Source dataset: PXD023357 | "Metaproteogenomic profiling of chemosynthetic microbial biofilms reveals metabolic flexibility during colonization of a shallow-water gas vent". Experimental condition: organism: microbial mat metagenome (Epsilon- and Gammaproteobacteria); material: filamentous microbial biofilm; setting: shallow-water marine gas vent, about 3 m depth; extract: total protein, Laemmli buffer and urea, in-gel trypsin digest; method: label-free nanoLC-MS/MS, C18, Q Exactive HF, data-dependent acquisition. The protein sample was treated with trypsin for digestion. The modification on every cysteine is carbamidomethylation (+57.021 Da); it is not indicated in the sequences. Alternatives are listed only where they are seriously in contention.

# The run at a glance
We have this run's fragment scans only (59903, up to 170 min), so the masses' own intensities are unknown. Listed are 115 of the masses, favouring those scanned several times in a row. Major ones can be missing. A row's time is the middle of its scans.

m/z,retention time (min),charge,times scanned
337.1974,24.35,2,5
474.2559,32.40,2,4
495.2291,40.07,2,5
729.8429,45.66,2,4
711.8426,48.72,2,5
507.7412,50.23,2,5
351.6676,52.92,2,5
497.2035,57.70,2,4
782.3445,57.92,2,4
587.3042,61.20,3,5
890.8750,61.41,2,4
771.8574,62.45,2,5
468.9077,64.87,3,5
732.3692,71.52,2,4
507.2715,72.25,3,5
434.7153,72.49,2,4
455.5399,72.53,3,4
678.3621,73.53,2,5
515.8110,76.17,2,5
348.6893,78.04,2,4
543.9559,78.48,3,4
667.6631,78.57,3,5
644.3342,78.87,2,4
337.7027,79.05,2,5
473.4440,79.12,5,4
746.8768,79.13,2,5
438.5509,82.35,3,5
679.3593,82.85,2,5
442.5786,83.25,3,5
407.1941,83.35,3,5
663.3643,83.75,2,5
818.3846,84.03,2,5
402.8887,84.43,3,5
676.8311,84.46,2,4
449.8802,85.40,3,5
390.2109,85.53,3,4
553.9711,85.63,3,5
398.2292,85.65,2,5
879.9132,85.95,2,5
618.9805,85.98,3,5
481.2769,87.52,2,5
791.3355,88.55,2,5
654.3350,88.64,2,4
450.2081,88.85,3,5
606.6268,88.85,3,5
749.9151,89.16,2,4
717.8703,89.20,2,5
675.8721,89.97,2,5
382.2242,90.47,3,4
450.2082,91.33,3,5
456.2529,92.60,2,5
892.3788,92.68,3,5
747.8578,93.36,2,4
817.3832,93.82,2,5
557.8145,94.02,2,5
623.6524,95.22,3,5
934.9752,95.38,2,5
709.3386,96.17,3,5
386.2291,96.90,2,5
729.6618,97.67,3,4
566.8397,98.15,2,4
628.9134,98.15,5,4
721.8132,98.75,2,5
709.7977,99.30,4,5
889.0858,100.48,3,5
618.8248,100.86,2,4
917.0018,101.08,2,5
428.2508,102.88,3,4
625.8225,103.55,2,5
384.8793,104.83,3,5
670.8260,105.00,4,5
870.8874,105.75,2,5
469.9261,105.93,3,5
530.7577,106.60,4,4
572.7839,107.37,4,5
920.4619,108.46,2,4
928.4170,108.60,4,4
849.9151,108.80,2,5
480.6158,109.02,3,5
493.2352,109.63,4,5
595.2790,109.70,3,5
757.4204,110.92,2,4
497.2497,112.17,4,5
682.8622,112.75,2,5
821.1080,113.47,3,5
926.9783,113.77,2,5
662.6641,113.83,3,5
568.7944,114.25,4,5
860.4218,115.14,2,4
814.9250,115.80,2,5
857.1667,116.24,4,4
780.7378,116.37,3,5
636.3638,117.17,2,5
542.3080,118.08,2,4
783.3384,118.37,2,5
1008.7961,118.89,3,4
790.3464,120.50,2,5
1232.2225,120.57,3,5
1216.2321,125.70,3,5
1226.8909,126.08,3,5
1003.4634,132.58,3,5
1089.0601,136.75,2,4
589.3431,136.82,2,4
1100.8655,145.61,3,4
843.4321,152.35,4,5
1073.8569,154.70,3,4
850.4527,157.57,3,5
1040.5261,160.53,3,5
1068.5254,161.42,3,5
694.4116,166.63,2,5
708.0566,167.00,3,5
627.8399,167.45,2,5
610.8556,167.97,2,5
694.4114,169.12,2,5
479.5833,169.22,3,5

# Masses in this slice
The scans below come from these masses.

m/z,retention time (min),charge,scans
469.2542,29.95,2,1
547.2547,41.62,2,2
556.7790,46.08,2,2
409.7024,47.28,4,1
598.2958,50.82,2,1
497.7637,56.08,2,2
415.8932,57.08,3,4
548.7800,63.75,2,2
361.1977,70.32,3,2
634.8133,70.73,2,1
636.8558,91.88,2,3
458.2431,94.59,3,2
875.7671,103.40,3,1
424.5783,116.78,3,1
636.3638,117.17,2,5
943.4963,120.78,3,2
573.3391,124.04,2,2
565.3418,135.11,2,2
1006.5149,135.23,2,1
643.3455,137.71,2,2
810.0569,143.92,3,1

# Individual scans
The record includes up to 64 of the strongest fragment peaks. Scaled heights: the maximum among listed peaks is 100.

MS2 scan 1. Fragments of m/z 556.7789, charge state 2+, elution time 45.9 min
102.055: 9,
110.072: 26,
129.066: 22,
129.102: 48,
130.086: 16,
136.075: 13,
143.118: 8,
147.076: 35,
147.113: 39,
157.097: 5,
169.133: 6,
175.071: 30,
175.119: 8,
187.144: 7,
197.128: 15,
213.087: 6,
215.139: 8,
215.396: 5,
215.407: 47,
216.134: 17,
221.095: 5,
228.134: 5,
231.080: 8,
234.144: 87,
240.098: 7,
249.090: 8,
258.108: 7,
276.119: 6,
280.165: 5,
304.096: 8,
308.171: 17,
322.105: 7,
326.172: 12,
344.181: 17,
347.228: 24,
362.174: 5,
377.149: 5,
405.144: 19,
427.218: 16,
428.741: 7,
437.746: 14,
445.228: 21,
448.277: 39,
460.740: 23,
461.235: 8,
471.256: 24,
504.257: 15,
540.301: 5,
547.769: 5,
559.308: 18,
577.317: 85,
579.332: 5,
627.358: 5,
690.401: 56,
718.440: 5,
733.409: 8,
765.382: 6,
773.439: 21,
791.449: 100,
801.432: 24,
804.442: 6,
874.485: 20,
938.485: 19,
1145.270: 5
What each peak is: 147.113 [y1], 234.144 [y2], 347.228 [y3], 448.277 [y4], 577.317 [y5], 690.401 [y6], 791.449 [y7], 938.485 [y8], 175.071 [b2], 322.105 [b3], 129.102 [y1-H2O], 130.086 [y1-NH3], 216.134 [y2-H2O], 559.308 [y5-H2O], 773.439 [y7-H2O], 874.485 [y8-CH4SO], 460.740 [y8-H2O^2], 461.235 [y8-NH3^2], 504.257 [y9-H2O^2], 258.108 [b3-CH4SO], 304.096 [b3-H2O], 405.144 [b4-H2O], 147.076 [a2], 547.769 [prec-H2O^2], 187.144 [TI-CO internal], 197.128 [TI-H2O internal], 215.139 [TI internal], 221.095 [M(+15.99)T-CO internal], 231.080 [M(+15.99)T-H2O internal], 249.090 [M(+15.99)T internal], 326.172 [TIE-H2O internal], 344.181 [TIE internal], 362.174 [M(+15.99)TI internal], 445.228 [TIET internal], 102.055 [E immonium]
Putative peptide: SSM(+15.99)TIETISK
Probability correct: 0.99

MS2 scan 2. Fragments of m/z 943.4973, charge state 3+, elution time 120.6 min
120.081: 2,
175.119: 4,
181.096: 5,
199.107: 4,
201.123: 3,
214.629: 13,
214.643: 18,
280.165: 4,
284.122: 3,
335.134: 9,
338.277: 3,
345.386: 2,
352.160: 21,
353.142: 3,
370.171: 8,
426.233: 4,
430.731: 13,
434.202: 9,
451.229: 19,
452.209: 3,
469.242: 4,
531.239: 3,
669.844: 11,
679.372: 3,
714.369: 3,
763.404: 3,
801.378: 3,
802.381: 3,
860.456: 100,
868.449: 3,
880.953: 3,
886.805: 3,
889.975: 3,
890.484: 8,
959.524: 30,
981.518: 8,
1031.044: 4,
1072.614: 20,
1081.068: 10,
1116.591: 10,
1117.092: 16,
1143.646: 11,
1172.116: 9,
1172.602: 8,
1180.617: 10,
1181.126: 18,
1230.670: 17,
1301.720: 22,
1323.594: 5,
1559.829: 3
What each peak is: 175.119 [y1], 763.404 [y8], 860.456 [y9], 430.731 [y9^2], 959.524 [y10], 1072.614 [y11], 1143.646 [y12], 1230.670 [y13], 1301.720 [y14], 880.953 [y19^2], 1081.068 [y23^2], 1116.591 [y24^2], 1180.617 [y25^2], 370.171 [b4], 469.242 [b5], 868.449 [b9], 1172.116 [y25-NH3^2], 352.160 [b4-H2O], 353.142 [b4-NH3], 451.229 [b5-H2O], 452.209 [b5-NH3], 181.096 [PT-H2O internal], 199.107 [PT internal], 201.123 [TV internal], 426.233 [PTVQ internal], 1117.092 [y24^2 iso1], 1181.126 [y25^2 iso1]
Putative peptide: GNPTVQATVSLSDGTVASAIVPSGASTGKR
Probability correct: 0.90

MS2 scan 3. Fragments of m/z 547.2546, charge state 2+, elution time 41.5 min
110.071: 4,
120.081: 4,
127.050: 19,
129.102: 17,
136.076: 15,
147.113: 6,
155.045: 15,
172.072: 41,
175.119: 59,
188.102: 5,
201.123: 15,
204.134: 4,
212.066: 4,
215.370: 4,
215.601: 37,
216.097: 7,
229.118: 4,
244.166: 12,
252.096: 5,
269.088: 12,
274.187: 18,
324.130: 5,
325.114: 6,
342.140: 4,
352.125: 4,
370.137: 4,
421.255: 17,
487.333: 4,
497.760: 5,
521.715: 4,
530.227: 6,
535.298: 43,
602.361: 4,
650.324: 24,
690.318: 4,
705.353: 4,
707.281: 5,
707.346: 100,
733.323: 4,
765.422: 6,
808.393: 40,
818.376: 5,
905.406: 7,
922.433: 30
What each peak is: 175.119 [y1], 274.187 [y2], 421.255 [y3], 535.298 [y4], 650.324 [y5], 707.346 [y6], 808.393 [y7], 922.433 [y8], 172.072 [b2], 690.318 [y6-NH3], 905.406 [y8-NH3], 155.045 [b2-NH3], 269.088 [b3-NH3], 370.137 [b4-NH3], 188.102 [NT-CO internal], 216.097 [NT internal], 120.081 [F immonium]
Putative peptide: GNNTGDNFVR
Probability correct: 0.99

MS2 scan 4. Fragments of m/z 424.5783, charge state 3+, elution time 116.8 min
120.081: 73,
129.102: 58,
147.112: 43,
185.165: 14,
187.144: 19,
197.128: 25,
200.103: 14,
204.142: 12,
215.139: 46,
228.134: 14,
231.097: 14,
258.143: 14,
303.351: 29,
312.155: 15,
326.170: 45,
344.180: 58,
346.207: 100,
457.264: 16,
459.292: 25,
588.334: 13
What each peak is: 147.112 [y1], 346.207 [y3], 459.292 [y4], 588.334 [y5], 215.139 [b2], 344.180 [b3], 457.264 [b4], 129.102 [y1-H2O], 258.143 [y2-NH3], 197.128 [b2-H2O], 326.170 [b3-H2O], 187.144 [a2], 200.103 [AQ internal], 228.134 [LN internal], 231.097 [TE internal]
Putative peptide: LTELLNEIAQK
Probability correct: 0.99

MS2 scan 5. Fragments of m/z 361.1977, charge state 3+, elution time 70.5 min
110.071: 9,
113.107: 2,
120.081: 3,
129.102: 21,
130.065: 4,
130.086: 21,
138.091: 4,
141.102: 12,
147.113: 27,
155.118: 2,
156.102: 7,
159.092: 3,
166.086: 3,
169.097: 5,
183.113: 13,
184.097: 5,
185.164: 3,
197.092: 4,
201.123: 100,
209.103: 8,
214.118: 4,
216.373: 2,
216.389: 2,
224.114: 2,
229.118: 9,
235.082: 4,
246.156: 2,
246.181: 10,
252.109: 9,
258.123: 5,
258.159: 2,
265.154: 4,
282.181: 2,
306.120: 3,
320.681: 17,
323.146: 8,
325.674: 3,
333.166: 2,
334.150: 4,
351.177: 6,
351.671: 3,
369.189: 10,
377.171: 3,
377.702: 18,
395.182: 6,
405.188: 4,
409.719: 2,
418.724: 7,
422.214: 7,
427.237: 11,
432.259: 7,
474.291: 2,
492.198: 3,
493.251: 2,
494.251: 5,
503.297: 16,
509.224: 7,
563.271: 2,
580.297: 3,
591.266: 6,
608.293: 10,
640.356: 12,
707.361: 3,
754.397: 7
What each peak is: 147.113 [y1], 246.181 [y2], 432.259 [y3], 503.297 [y4], 640.356 [y5], 320.681 [y5^2], 754.397 [y6], 377.702 [y6^2], 427.237 [y7^2], 229.118 [b2], 129.102 [y1-H2O], 130.086 [y1-NH3], 369.189 [y6-NH3^2], 418.724 [y7-NH3^2], 201.123 [a2], 209.103 [HA internal], 214.118 [VN internal], 224.114 [NH-CO internal], 252.109 [NH internal], 258.123 [AW internal], 323.146 [NHA internal], 351.177 [VNH internal], 395.182 [HAW internal], 422.214 [VNHA internal], 494.251 [HAWV internal], 509.224 [NHAW internal], 110.071 [H immonium], 159.092 [W immonium]
Putative peptide: DLVNHAWVK
Probability correct: 0.99

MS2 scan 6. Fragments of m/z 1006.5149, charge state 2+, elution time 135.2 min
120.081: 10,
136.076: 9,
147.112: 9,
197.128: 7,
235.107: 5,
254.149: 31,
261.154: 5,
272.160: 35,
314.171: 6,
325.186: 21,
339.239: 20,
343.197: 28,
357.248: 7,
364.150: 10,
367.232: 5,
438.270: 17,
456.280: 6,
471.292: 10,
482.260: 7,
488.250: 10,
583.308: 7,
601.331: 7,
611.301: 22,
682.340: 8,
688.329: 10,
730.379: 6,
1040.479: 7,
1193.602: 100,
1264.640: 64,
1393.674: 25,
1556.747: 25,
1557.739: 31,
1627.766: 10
What each peak is: 147.112 [y1], 482.260 [y4], 611.301 [y5], 682.340 [y6], 1193.602 [y11], 1264.640 [y12], 1393.674 [y13], 1556.747 [y14], 1627.766 [y15], 272.160 [b3], 456.280 [b5], 254.149 [b3-H2O], 367.232 [b4-H2O], 438.270 [b5-H2O], 601.331 [b6-H2O], 730.379 [b7-H2O], 235.107 [AY internal], 314.171 [AEL internal], 343.197 [GTIA internal], 364.150 [AYE internal], 583.308 [PTAELA internal], 120.081 [F immonium], 136.076 [Y immonium], 1557.739 [y14 iso1]
Putative peptide: LGTIAYEAPTAELAEFTSK
Probability correct: 0.99

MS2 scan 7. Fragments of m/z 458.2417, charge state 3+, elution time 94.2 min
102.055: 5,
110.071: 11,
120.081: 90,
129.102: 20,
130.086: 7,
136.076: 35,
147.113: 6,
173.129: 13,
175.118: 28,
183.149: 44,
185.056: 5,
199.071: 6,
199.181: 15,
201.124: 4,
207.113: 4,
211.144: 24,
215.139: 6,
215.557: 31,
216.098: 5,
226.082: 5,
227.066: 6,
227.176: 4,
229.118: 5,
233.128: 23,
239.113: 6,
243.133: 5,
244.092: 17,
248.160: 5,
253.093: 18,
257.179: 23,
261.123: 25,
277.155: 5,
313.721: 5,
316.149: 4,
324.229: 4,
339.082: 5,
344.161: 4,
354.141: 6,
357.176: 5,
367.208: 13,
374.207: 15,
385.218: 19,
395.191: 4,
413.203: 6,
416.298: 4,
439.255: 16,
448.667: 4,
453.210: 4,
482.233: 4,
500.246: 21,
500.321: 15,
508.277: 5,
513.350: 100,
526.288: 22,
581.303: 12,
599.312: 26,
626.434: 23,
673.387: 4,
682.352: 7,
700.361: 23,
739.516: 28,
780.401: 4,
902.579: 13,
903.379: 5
What each peak is: 147.113 [y1], 248.160 [y2], 385.218 [y3], 500.246 [y4], 599.312 [y5], 700.361 [y6], 211.144 [b2], 324.229 [b3], 439.255 [b4], 526.288 [b5], 129.102 [y1-H2O], 130.086 [y1-NH3], 367.208 [y3-H2O], 482.233 [y4-H2O], 581.303 [y5-H2O], 682.352 [y6-H2O], 508.277 [b5-H2O], 183.149 [a2], 316.149 [LDS internal], 354.141 [DHT internal], 453.210 [TVDH internal], 110.071 [H immonium], 120.081 [F immonium]
Putative peptide: PLLDSFTVDHTK
Probability correct: 0.99

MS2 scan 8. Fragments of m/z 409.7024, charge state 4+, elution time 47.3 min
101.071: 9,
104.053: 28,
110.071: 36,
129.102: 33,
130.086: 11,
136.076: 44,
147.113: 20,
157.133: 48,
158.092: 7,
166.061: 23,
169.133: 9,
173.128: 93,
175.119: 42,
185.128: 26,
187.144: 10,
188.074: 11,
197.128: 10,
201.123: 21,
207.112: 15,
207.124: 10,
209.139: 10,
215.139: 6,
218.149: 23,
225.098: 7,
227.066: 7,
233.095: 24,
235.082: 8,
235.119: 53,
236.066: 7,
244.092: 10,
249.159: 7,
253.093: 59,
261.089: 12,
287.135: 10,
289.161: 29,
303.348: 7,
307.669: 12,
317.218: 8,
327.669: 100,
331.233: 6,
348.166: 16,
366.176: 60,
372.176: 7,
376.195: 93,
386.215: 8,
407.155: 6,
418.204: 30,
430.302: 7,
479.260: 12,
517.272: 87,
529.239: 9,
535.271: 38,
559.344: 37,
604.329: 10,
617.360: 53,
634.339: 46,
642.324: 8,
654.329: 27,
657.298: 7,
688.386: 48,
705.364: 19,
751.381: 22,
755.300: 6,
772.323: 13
What each peak is: 175.119 [y1], 289.161 [y2], 418.204 [y3], 517.272 [y4], 654.329 [y5], 327.669 [y5^2], 751.381 [y6], 376.195 [y6^2], 366.176 [b3], 479.260 [b4], 642.324 [b5], 158.092 [y1-NH3], 348.166 [b3-H2O], 201.123 [a2], 207.124 [PH-CO internal], 225.098 [DH-CO internal], 235.119 [PH internal], 244.092 [QD internal], 253.093 [DH internal], 407.155 [YQD internal], 529.239 [DHLY internal], 101.071 [Q immonium], 110.071 [H immonium], 136.076 [Y immonium]
Putative peptide: IDHLYQDPHVENR
Probability correct: 0.99

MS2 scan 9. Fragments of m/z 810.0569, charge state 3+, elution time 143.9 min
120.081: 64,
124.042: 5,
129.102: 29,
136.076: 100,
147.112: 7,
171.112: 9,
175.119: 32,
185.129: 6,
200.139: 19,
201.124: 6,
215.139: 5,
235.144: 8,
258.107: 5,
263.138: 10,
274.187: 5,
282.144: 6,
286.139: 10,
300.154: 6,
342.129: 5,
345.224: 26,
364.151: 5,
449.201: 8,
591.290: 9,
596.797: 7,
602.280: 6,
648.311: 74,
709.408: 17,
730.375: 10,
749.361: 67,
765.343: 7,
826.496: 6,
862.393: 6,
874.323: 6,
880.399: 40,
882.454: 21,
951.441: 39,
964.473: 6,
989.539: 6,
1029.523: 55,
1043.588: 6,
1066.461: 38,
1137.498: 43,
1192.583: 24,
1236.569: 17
What each peak is: 175.119 [y1], 274.187 [y2], 345.224 [y3], 591.290 [y5], 648.311 [y6], 749.361 [y7], 880.399 [y8], 951.441 [y9], 1066.461 [y10], 1137.498 [y11], 1236.569 [y12], 1029.523 [b9], 1192.583 [b10], 596.797 [b10^2], 862.393 [y8-H2O], 765.343 [y14-NH3^2], 171.112 [VA internal], 235.144 [YV-CO internal], 258.107 [ADA internal], 263.138 [YV internal], 286.139 [VAD internal], 449.201 [YVAD internal], 120.081 [F immonium], 136.076 [Y immonium]
Putative peptide: KVANP(+15.99)NELFYVADAMTGMDAVR
Probability correct: 0.65

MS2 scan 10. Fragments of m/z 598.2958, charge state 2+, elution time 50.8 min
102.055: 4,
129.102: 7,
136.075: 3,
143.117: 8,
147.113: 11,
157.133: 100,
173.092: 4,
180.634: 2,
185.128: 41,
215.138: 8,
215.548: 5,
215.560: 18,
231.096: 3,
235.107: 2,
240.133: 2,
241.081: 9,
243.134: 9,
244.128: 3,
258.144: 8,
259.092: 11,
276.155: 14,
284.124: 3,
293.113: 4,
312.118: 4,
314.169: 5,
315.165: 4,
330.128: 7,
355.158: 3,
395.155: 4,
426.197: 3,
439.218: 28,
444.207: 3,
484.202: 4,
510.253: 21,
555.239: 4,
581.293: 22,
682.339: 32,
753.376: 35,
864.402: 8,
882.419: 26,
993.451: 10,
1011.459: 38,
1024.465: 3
What each peak is: 147.113 [y1], 682.339 [y6], 753.376 [y7], 882.419 [y8], 1011.459 [y9], 185.128 [b2], 314.169 [b3], 129.102 [y1-H2O], 864.402 [y8-H2O], 993.451 [y9-H2O], 157.133 [a2], 231.096 [ET internal], 235.107 [FS internal], 241.081 [EE-H2O internal], 259.092 [EE internal], 312.118 [AEE-H2O internal], 330.128 [AEE internal], 102.055 [E immonium]
Putative peptide: LAEEAETFSAK
Probability correct: 0.90

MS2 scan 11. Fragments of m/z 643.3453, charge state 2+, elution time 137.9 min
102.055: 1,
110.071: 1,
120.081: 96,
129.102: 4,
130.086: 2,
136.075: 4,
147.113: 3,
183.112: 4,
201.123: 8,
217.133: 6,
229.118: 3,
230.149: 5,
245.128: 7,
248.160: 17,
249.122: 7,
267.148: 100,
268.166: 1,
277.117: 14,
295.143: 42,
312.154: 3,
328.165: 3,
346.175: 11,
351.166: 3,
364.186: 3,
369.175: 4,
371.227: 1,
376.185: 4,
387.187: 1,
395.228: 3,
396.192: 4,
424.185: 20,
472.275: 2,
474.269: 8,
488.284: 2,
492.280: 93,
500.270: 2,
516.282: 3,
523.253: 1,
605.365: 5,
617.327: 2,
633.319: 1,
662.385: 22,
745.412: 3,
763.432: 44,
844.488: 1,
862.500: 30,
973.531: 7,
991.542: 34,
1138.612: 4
What each peak is: 147.113 [y1], 248.160 [y2], 395.228 [y3], 492.280 [y4], 605.365 [y5], 662.385 [y6], 763.432 [y7], 862.500 [y8], 991.542 [y9], 1138.612 [y10], 295.143 [b2], 424.185 [b3], 523.253 [b4], 129.102 [y1-H2O], 130.086 [y1-NH3], 230.149 [y2-H2O], 474.269 [y4-H2O], 844.488 [y8-H2O], 973.531 [y9-H2O], 267.148 [a2], 396.192 [a3], 183.112 [VT-H2O internal], 201.123 [VT internal], 217.133 [PF-CO internal], 229.118 [EV internal], 245.128 [PF internal], 249.122 [FT internal], 268.166 [GLP internal], 277.117 [FE internal], 328.165 [PFT-H2O internal], 346.175 [PFT internal], 371.227 [VTGL internal], 376.185 [FEV internal], 387.187 [EVTG internal], 102.055 [E immonium], 120.081 [F immonium]
Putative peptide: FFEVTGLPFTK
Probability correct: 0.99

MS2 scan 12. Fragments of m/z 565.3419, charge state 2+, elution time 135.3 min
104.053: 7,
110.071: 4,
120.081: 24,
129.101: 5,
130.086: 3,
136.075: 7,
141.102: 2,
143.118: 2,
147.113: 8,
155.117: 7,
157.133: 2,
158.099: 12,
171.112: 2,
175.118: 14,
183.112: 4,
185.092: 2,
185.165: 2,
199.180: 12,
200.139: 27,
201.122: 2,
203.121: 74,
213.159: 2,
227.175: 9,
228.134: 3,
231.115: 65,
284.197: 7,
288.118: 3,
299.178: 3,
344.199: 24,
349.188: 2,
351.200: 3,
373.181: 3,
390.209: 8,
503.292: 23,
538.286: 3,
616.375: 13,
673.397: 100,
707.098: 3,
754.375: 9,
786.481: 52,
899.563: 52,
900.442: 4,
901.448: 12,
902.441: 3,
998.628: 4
What each peak is: 175.118 [y1], 390.209 [y3], 503.292 [y4], 616.375 [y5], 673.397 [y6], 786.481 [y7], 899.563 [y8], 998.628 [y9], 231.115 [b2], 344.199 [b3], 373.181 [y3-NH3], 203.121 [a2], 143.118 [LG-CO internal], 171.112 [LG internal], 185.165 [VL-CO internal], 199.180 [LL-CO internal], 213.159 [VL internal], 227.175 [LL internal], 284.197 [LLG internal], 104.053 [M immonium]
Putative peptide: MVLLGIITNR
Probability correct: 0.99

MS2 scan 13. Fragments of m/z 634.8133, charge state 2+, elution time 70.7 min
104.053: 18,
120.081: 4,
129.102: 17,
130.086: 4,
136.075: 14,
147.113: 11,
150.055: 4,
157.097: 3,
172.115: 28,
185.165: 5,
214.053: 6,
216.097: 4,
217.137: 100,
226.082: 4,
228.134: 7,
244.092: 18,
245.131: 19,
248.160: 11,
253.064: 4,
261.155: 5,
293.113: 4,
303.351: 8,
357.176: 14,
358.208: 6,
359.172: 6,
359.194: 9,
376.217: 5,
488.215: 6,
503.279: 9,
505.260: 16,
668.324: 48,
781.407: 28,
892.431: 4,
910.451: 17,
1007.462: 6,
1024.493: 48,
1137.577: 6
What each peak is: 147.113 [y1], 248.160 [y2], 376.217 [y3], 505.260 [y4], 668.324 [y5], 781.407 [y6], 910.451 [y7], 1024.493 [y8], 1137.577 [y9], 245.131 [b2], 359.172 [b3], 488.215 [b4], 129.102 [y1-H2O], 130.086 [y1-NH3], 358.208 [y3-H2O], 359.194 [y3-NH3], 892.431 [y7-H2O], 1007.462 [y8-NH3], 217.137 [a2], 216.097 [NE-CO internal], 226.082 [NE-H2O internal], 228.134 [LN internal], 244.092 [NE internal], 293.113 [YE internal], 357.176 [LNE internal], 104.053 [M immonium], 136.075 [Y immonium]
Putative peptide: MLNEIYEQTK
Probability correct: 0.99

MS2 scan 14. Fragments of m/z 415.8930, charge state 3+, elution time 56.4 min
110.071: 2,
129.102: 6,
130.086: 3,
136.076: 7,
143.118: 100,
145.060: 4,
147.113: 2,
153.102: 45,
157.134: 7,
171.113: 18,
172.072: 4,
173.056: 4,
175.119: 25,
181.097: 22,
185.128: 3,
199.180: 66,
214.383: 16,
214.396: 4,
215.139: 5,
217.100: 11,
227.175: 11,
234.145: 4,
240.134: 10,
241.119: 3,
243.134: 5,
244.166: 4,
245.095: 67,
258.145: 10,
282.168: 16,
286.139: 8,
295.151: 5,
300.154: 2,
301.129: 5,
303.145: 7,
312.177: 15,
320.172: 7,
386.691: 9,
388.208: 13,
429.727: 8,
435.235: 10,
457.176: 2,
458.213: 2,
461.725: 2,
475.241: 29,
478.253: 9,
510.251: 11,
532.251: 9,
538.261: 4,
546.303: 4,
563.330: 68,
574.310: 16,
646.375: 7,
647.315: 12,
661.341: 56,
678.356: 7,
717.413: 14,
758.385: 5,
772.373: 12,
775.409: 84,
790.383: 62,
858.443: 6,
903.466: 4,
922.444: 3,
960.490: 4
What each peak is: 147.113 [y1], 244.166 [y2], 563.330 [y4], 282.168 [y4^2], 678.356 [y5], 775.409 [y6], 388.208 [y6^2], 922.444 [y7], 461.725 [y7^2], 510.251 [y8^2], 227.175 [b2], 129.102 [y1-H2O], 130.086 [y1-NH3], 546.303 [y4-NH3], 758.385 [y6-NH3], 858.443 [y7-CH4SO], 429.727 [y7-CH4SO^2], 478.253 [y8-CH4SO^2], 199.180 [a2], 457.176 [PM(+15.99)PD internal], 532.251 [PDYR internal], 136.076 [Y immonium]
Putative peptide: IIPM(+15.99)PDYRPK
Probability correct: 0.99

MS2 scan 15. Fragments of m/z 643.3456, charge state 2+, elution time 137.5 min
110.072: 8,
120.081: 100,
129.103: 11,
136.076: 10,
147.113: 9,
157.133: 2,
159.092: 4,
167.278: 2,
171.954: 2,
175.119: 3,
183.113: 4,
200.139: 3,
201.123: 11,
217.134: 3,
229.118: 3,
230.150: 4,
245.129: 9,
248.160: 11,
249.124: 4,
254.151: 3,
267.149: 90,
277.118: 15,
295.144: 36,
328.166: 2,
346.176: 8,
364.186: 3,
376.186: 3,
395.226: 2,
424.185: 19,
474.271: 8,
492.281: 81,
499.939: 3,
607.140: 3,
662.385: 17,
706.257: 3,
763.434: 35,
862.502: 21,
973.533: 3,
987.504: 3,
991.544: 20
Same precursor as scan 11 and at about the same time. The peaks in common include scan 11's y1, y2, y3, y4, y6, y7, y8 and y9.
What each peak is: 147.113 [y1], 248.160 [y2], 395.226 [y3], 492.281 [y4], 662.385 [y6], 763.434 [y7], 862.502 [y8], 991.544 [y9], 295.144 [b2], 424.185 [b3], 129.103 [y1-H2O], 230.150 [y2-H2O], 474.271 [y4-H2O], 973.533 [y9-H2O], 267.149 [a2], 183.113 [VT-H2O internal], 201.123 [VT internal], 217.134 [PF-CO internal], 229.118 [EV internal], 245.129 [PF internal], 249.124 [FT internal], 277.118 [FE internal], 328.166 [PFT-H2O internal], 346.176 [PFT internal], 376.186 [FEV internal], 120.081 [F immonium]
Putative peptide: FFEVTGLPFTK
Probability correct: 0.99

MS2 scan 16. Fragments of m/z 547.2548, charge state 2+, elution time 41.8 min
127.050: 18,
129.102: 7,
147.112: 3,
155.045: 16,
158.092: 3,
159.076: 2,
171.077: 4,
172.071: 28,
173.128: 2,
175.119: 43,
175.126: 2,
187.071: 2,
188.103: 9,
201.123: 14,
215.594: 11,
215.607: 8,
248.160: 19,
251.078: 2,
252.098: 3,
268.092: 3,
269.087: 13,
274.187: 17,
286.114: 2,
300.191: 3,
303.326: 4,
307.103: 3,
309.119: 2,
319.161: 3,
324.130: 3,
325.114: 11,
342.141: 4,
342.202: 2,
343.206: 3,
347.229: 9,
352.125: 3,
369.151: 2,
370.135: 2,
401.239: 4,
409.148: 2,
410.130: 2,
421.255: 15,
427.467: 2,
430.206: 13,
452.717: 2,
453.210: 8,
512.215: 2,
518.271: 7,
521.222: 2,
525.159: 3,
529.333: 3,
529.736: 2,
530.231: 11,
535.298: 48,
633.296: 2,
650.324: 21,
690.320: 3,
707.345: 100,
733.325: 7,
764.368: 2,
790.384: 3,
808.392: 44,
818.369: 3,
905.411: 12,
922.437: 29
The same precursor as scan 3 and at about the same time. Recurring here: that scan's y1, y2, y3, y4, y5, y6, y7 and y8.
What each peak is: 175.119 [y1], 274.187 [y2], 421.255 [y3], 535.298 [y4], 650.324 [y5], 707.345 [y6], 808.392 [y7], 922.437 [y8], 172.071 [b2], 286.114 [b3], 158.092 [y1-NH3], 518.271 [y4-NH3], 633.296 [y5-NH3], 690.320 [y6-NH3], 790.384 [y7-H2O], 905.411 [y8-NH3], 452.717 [y8-H2O^2], 453.210 [y8-NH3^2], 155.045 [b2-NH3], 269.087 [b3-NH3], 369.151 [b4-H2O], 370.135 [b4-NH3], 159.076 [TG internal]
Putative peptide: GNNTGDNFVR
Probability correct: 0.99

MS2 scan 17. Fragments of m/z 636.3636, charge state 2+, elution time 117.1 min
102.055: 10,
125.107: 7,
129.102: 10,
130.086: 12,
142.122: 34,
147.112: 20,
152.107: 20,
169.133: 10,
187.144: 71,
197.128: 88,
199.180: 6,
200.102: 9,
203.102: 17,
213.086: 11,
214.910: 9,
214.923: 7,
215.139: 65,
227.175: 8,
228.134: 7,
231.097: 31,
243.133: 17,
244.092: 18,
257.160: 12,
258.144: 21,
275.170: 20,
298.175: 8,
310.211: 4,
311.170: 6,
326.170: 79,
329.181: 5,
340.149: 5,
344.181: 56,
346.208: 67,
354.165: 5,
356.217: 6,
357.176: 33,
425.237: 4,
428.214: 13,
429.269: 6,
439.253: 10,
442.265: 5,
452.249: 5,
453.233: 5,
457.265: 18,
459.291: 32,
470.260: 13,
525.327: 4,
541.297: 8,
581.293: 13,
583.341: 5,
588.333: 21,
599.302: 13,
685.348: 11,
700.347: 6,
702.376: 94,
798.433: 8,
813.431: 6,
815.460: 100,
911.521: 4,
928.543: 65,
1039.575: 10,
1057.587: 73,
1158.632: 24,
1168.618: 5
The same neutral mass as scan 4, at another charge and at about the same time. Shared peaks include scan 4's b2, b3, b4, y1, y3, y4 and y5.
What each peak is: 147.112 [y1], 275.170 [y2], 346.208 [y3], 459.291 [y4], 588.333 [y5], 702.376 [y6], 815.460 [y7], 928.543 [y8], 1057.587 [y9], 1158.632 [y10], 215.139 [b2], 344.181 [b3], 457.265 [b4], 813.431 [b7], 129.102 [y1-H2O], 130.086 [y1-NH3], 257.160 [y2-H2O], 258.144 [y2-NH3], 329.181 [y3-NH3], 442.265 [y4-NH3], 685.348 [y6-NH3], 798.433 [y7-NH3], 911.521 [y8-NH3], 1039.575 [y9-H2O], 197.128 [b2-H2O], 326.170 [b3-H2O], 439.253 [b4-H2O], 187.144 [a2], 429.269 [a4], 199.180 [LL-CO internal], 200.102 [AQ internal], 203.102 [TE-CO internal], 213.086 [TE-H2O internal], 227.175 [LL internal], 228.134 [LN internal], 231.097 [TE internal], 243.133 [EL internal], 244.092 [NE internal], 356.217 [ELL internal], 357.176 [LNE internal], 428.214 [NEIA internal], 470.260 [ELLN internal], 102.055 [E immonium]
Putative peptide: LTELLNEIAQK
Probability correct: 0.99

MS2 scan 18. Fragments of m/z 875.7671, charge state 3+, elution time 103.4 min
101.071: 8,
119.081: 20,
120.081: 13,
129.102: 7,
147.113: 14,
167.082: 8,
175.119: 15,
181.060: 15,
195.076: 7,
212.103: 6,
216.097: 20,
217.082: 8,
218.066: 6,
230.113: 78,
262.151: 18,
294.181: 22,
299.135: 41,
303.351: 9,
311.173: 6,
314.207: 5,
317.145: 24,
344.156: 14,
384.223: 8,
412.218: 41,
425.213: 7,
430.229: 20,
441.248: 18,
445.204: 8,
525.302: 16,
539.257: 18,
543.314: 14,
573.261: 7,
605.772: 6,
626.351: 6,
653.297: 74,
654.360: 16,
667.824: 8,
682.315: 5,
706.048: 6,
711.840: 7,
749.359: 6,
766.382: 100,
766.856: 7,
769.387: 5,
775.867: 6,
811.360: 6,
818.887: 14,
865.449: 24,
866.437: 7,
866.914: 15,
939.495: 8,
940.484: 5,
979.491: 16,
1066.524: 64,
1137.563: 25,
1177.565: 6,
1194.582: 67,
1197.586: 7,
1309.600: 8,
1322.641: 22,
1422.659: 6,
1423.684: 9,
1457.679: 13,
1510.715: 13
What each peak is: 175.119 [y1], 262.151 [y2], 425.213 [y3], 539.257 [y4], 653.297 [y5], 766.382 [y6], 865.449 [y7], 979.491 [y8], 1066.524 [y9], 1137.563 [y10], 1194.582 [y11], 1322.641 [y12], 1423.684 [y13], 1510.715 [y14], 230.113 [b2], 317.145 [b3], 430.229 [b4], 543.314 [b5], 749.359 [y6-NH3], 1177.565 [y11-NH3], 212.103 [b2-H2O], 299.135 [b3-H2O], 412.218 [b4-H2O], 525.302 [b5-H2O], 626.351 [b6-H2O], 216.097 [QS internal], 314.207 [SIL internal], 344.156 [QSQ internal], 445.204 [TQSQ internal], 101.071 [Q immonium]
Putative peptide: TQSILTQSQQSTQGASNVLNNYSR
Probability correct: 0.99

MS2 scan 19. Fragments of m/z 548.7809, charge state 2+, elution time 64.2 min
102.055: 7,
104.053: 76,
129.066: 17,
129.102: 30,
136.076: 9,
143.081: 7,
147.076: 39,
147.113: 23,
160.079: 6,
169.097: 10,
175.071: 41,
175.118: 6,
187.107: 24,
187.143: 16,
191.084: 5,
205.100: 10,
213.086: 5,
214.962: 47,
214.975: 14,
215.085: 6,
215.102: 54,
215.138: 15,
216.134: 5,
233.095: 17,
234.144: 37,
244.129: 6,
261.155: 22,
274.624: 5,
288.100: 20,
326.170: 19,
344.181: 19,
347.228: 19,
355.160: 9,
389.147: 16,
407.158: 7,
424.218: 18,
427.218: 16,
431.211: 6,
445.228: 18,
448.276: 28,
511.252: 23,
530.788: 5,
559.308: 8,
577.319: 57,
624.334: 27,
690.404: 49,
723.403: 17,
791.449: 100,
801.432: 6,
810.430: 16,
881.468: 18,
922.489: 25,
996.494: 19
Against scan 1, this peptide measures about 16.00 Da lighter. The peaks in common include that scan's b2, y1, y2, y3, y4, y5, y6 and y7. Moved by the same mass: that scan's y8 to 922.489.
What each peak is: 147.113 [y1], 234.144 [y2], 347.228 [y3], 448.276 [y4], 577.319 [y5], 690.404 [y6], 791.449 [y7], 922.489 [y8], 175.071 [b2], 407.158 [b4], 129.102 [y1-H2O], 216.134 [y2-H2O], 559.308 [y5-H2O], 288.100 [b3-H2O], 389.147 [b4-H2O], 147.076 [a2], 187.143 [TI-CO internal], 205.100 [MT-CO internal], 215.085 [MT-H2O internal], 215.138 [TI internal], 233.095 [MT internal], 326.170 [TIE-H2O internal], 344.181 [TIE internal], 431.211 [ETIS internal], 445.228 [TIET internal], 102.055 [E immonium], 104.053 [M immonium]
Putative peptide: SSMTIETISK
Probability correct: 0.99

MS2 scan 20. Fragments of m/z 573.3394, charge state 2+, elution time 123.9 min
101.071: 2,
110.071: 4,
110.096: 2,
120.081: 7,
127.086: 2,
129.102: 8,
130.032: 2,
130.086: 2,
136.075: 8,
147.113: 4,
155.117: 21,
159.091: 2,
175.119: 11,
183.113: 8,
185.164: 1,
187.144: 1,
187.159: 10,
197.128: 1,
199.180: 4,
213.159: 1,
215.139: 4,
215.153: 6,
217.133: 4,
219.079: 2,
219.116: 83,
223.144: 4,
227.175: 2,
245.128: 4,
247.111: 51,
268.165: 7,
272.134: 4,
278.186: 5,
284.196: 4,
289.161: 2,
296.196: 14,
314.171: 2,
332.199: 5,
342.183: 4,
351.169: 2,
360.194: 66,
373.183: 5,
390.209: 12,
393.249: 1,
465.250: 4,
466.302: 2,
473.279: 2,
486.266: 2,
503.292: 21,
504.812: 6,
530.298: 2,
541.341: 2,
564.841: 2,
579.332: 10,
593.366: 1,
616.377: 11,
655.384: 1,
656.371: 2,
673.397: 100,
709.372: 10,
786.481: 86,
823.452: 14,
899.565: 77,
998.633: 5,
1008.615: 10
Compared with scan 12, this peptide measures about 15.99 Da heavier. Shared peaks include that scan's y1, y3, y4, y5, y6, y7, y8 and y9. Shifted by that mass: scan 12's b2 to 247.111, b3 to 360.194.
What each peak is: 175.119 [y1], 289.161 [y2], 390.209 [y3], 503.292 [y4], 616.377 [y5], 673.397 [y6], 786.481 [y7], 899.565 [y8], 998.633 [y9], 247.111 [b2], 360.194 [b3], 473.279 [b4], 530.298 [b5], 272.134 [y2-NH3], 373.183 [y3-NH3], 486.266 [y4-NH3], 655.384 [y6-H2O], 656.371 [y6-NH3], 183.113 [b2-CH4SO], 296.196 [b3-CH4SO], 342.183 [b3-H2O], 466.302 [b5-CH4SO], 219.116 [a2], 332.199 [a3], 541.341 [prec-CH4SO^2], 185.164 [VL-CO internal], 187.144 [IT-CO internal], 197.128 [IT-H2O internal], 199.180 [LL-CO internal], 213.159 [VL internal], 215.139 [IT internal], 227.175 [LL internal], 284.196 [LLG internal]
Putative peptide: M(+15.99)VLLGIITNR
Probability correct: 0.99

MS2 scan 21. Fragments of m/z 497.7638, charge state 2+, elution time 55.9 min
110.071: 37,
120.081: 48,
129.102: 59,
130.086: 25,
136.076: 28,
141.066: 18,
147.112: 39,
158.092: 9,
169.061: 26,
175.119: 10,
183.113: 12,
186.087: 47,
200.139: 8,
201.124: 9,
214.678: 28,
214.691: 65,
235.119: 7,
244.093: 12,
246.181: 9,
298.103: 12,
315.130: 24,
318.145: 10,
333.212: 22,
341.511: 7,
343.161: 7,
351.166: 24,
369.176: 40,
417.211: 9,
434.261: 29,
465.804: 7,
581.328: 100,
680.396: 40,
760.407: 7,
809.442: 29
What each peak is: 147.112 [y1], 246.181 [y2], 333.212 [y3], 434.261 [y4], 581.328 [y5], 680.396 [y6], 809.442 [y7], 186.087 [b2], 315.130 [b3], 129.102 [y1-H2O], 130.086 [y1-NH3], 169.061 [b2-NH3], 298.103 [b3-NH3], 158.092 [a2], 244.093 [NE internal], 343.161 [NEV internal], 120.081 [F immonium]
Putative peptide: ANEVFTSVK
Probability correct: 0.99

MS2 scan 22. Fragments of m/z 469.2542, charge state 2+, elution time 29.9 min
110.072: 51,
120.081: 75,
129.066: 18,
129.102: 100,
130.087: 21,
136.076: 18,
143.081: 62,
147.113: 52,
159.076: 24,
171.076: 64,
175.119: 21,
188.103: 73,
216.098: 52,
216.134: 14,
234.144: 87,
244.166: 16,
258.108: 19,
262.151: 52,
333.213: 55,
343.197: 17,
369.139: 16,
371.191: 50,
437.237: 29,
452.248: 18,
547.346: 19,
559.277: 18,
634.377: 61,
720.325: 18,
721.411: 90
What each peak is: 147.113 [y1], 234.144 [y2], 333.213 [y3], 547.346 [y5], 634.377 [y6], 721.411 [y7], 216.098 [b2], 129.102 [y1-H2O], 130.087 [y1-NH3], 216.134 [y2-H2O], 188.103 [a2]
Putative peptide: NTSSTIVSK selected as M+1
Probability correct: 0.99

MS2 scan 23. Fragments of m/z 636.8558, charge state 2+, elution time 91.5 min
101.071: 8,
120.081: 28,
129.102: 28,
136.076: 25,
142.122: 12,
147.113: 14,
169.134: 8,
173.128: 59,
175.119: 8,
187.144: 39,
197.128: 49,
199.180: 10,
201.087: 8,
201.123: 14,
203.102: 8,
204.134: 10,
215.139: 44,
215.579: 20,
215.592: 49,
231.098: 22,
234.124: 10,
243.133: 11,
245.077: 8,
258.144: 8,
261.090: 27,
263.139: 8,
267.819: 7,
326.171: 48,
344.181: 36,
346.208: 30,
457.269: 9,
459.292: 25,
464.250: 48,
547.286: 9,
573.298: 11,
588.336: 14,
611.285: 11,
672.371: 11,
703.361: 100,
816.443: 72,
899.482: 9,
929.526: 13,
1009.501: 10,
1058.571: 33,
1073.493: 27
Relative to scan 4, this peptide measures about 0.98 Da heavier. The peaks in common include that scan's b2, b3, b4, y1, y3, y4 and y5.
What each peak is: 147.113 [y1], 346.208 [y3], 459.292 [y4], 588.336 [y5], 703.361 [y6], 816.443 [y7], 929.526 [y8], 1058.571 [y9], 215.139 [b2], 344.181 [b3], 457.269 [b4], 129.102 [y1-H2O], 258.144 [y2-NH3], 197.128 [b2-H2O], 326.171 [b3-H2O], 187.144 [a2], 203.102 [TE-CO internal], 231.098 [TE internal], 243.133 [EL internal], 245.077 [N(+0.98)E internal], 101.071 [Q immonium]
Putative peptide: LTELLN(+0.98)EIAQK
Probability correct: 0.99

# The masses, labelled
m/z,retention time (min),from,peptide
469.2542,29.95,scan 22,NTSSTIVSK selected as M+1
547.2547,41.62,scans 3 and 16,GNNTGDNFVR
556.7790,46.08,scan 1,SSM(+15.99)TIETISK
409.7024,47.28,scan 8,IDHLYQDPHVENR
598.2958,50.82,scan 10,LAEEAETFSAK
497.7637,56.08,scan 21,ANEVFTSVK
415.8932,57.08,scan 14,IIPM(+15.99)PDYRPK
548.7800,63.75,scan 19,SSMTIETISK
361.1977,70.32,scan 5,DLVNHAWVK
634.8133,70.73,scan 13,MLNEIYEQTK
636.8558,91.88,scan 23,LTELLN(+0.98)EIAQK
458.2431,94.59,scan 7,PLLDSFTVDHTK
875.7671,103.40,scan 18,TQSILTQSQQSTQGASNVLNNYSR
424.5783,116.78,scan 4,LTELLNEIAQK
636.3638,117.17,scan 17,LTELLNEIAQK
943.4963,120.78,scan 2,GNPTVQATVSLSDGTVASAIVPSGASTGKR
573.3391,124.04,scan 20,M(+15.99)VLLGIITNR
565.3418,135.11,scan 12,MVLLGIITNR
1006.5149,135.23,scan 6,LGTIAYEAPTAELAEFTSK
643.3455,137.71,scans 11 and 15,FFEVTGLPFTK
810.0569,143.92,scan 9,KVANP(+15.99)NELFYVADAMTGMDAVR (uncertain)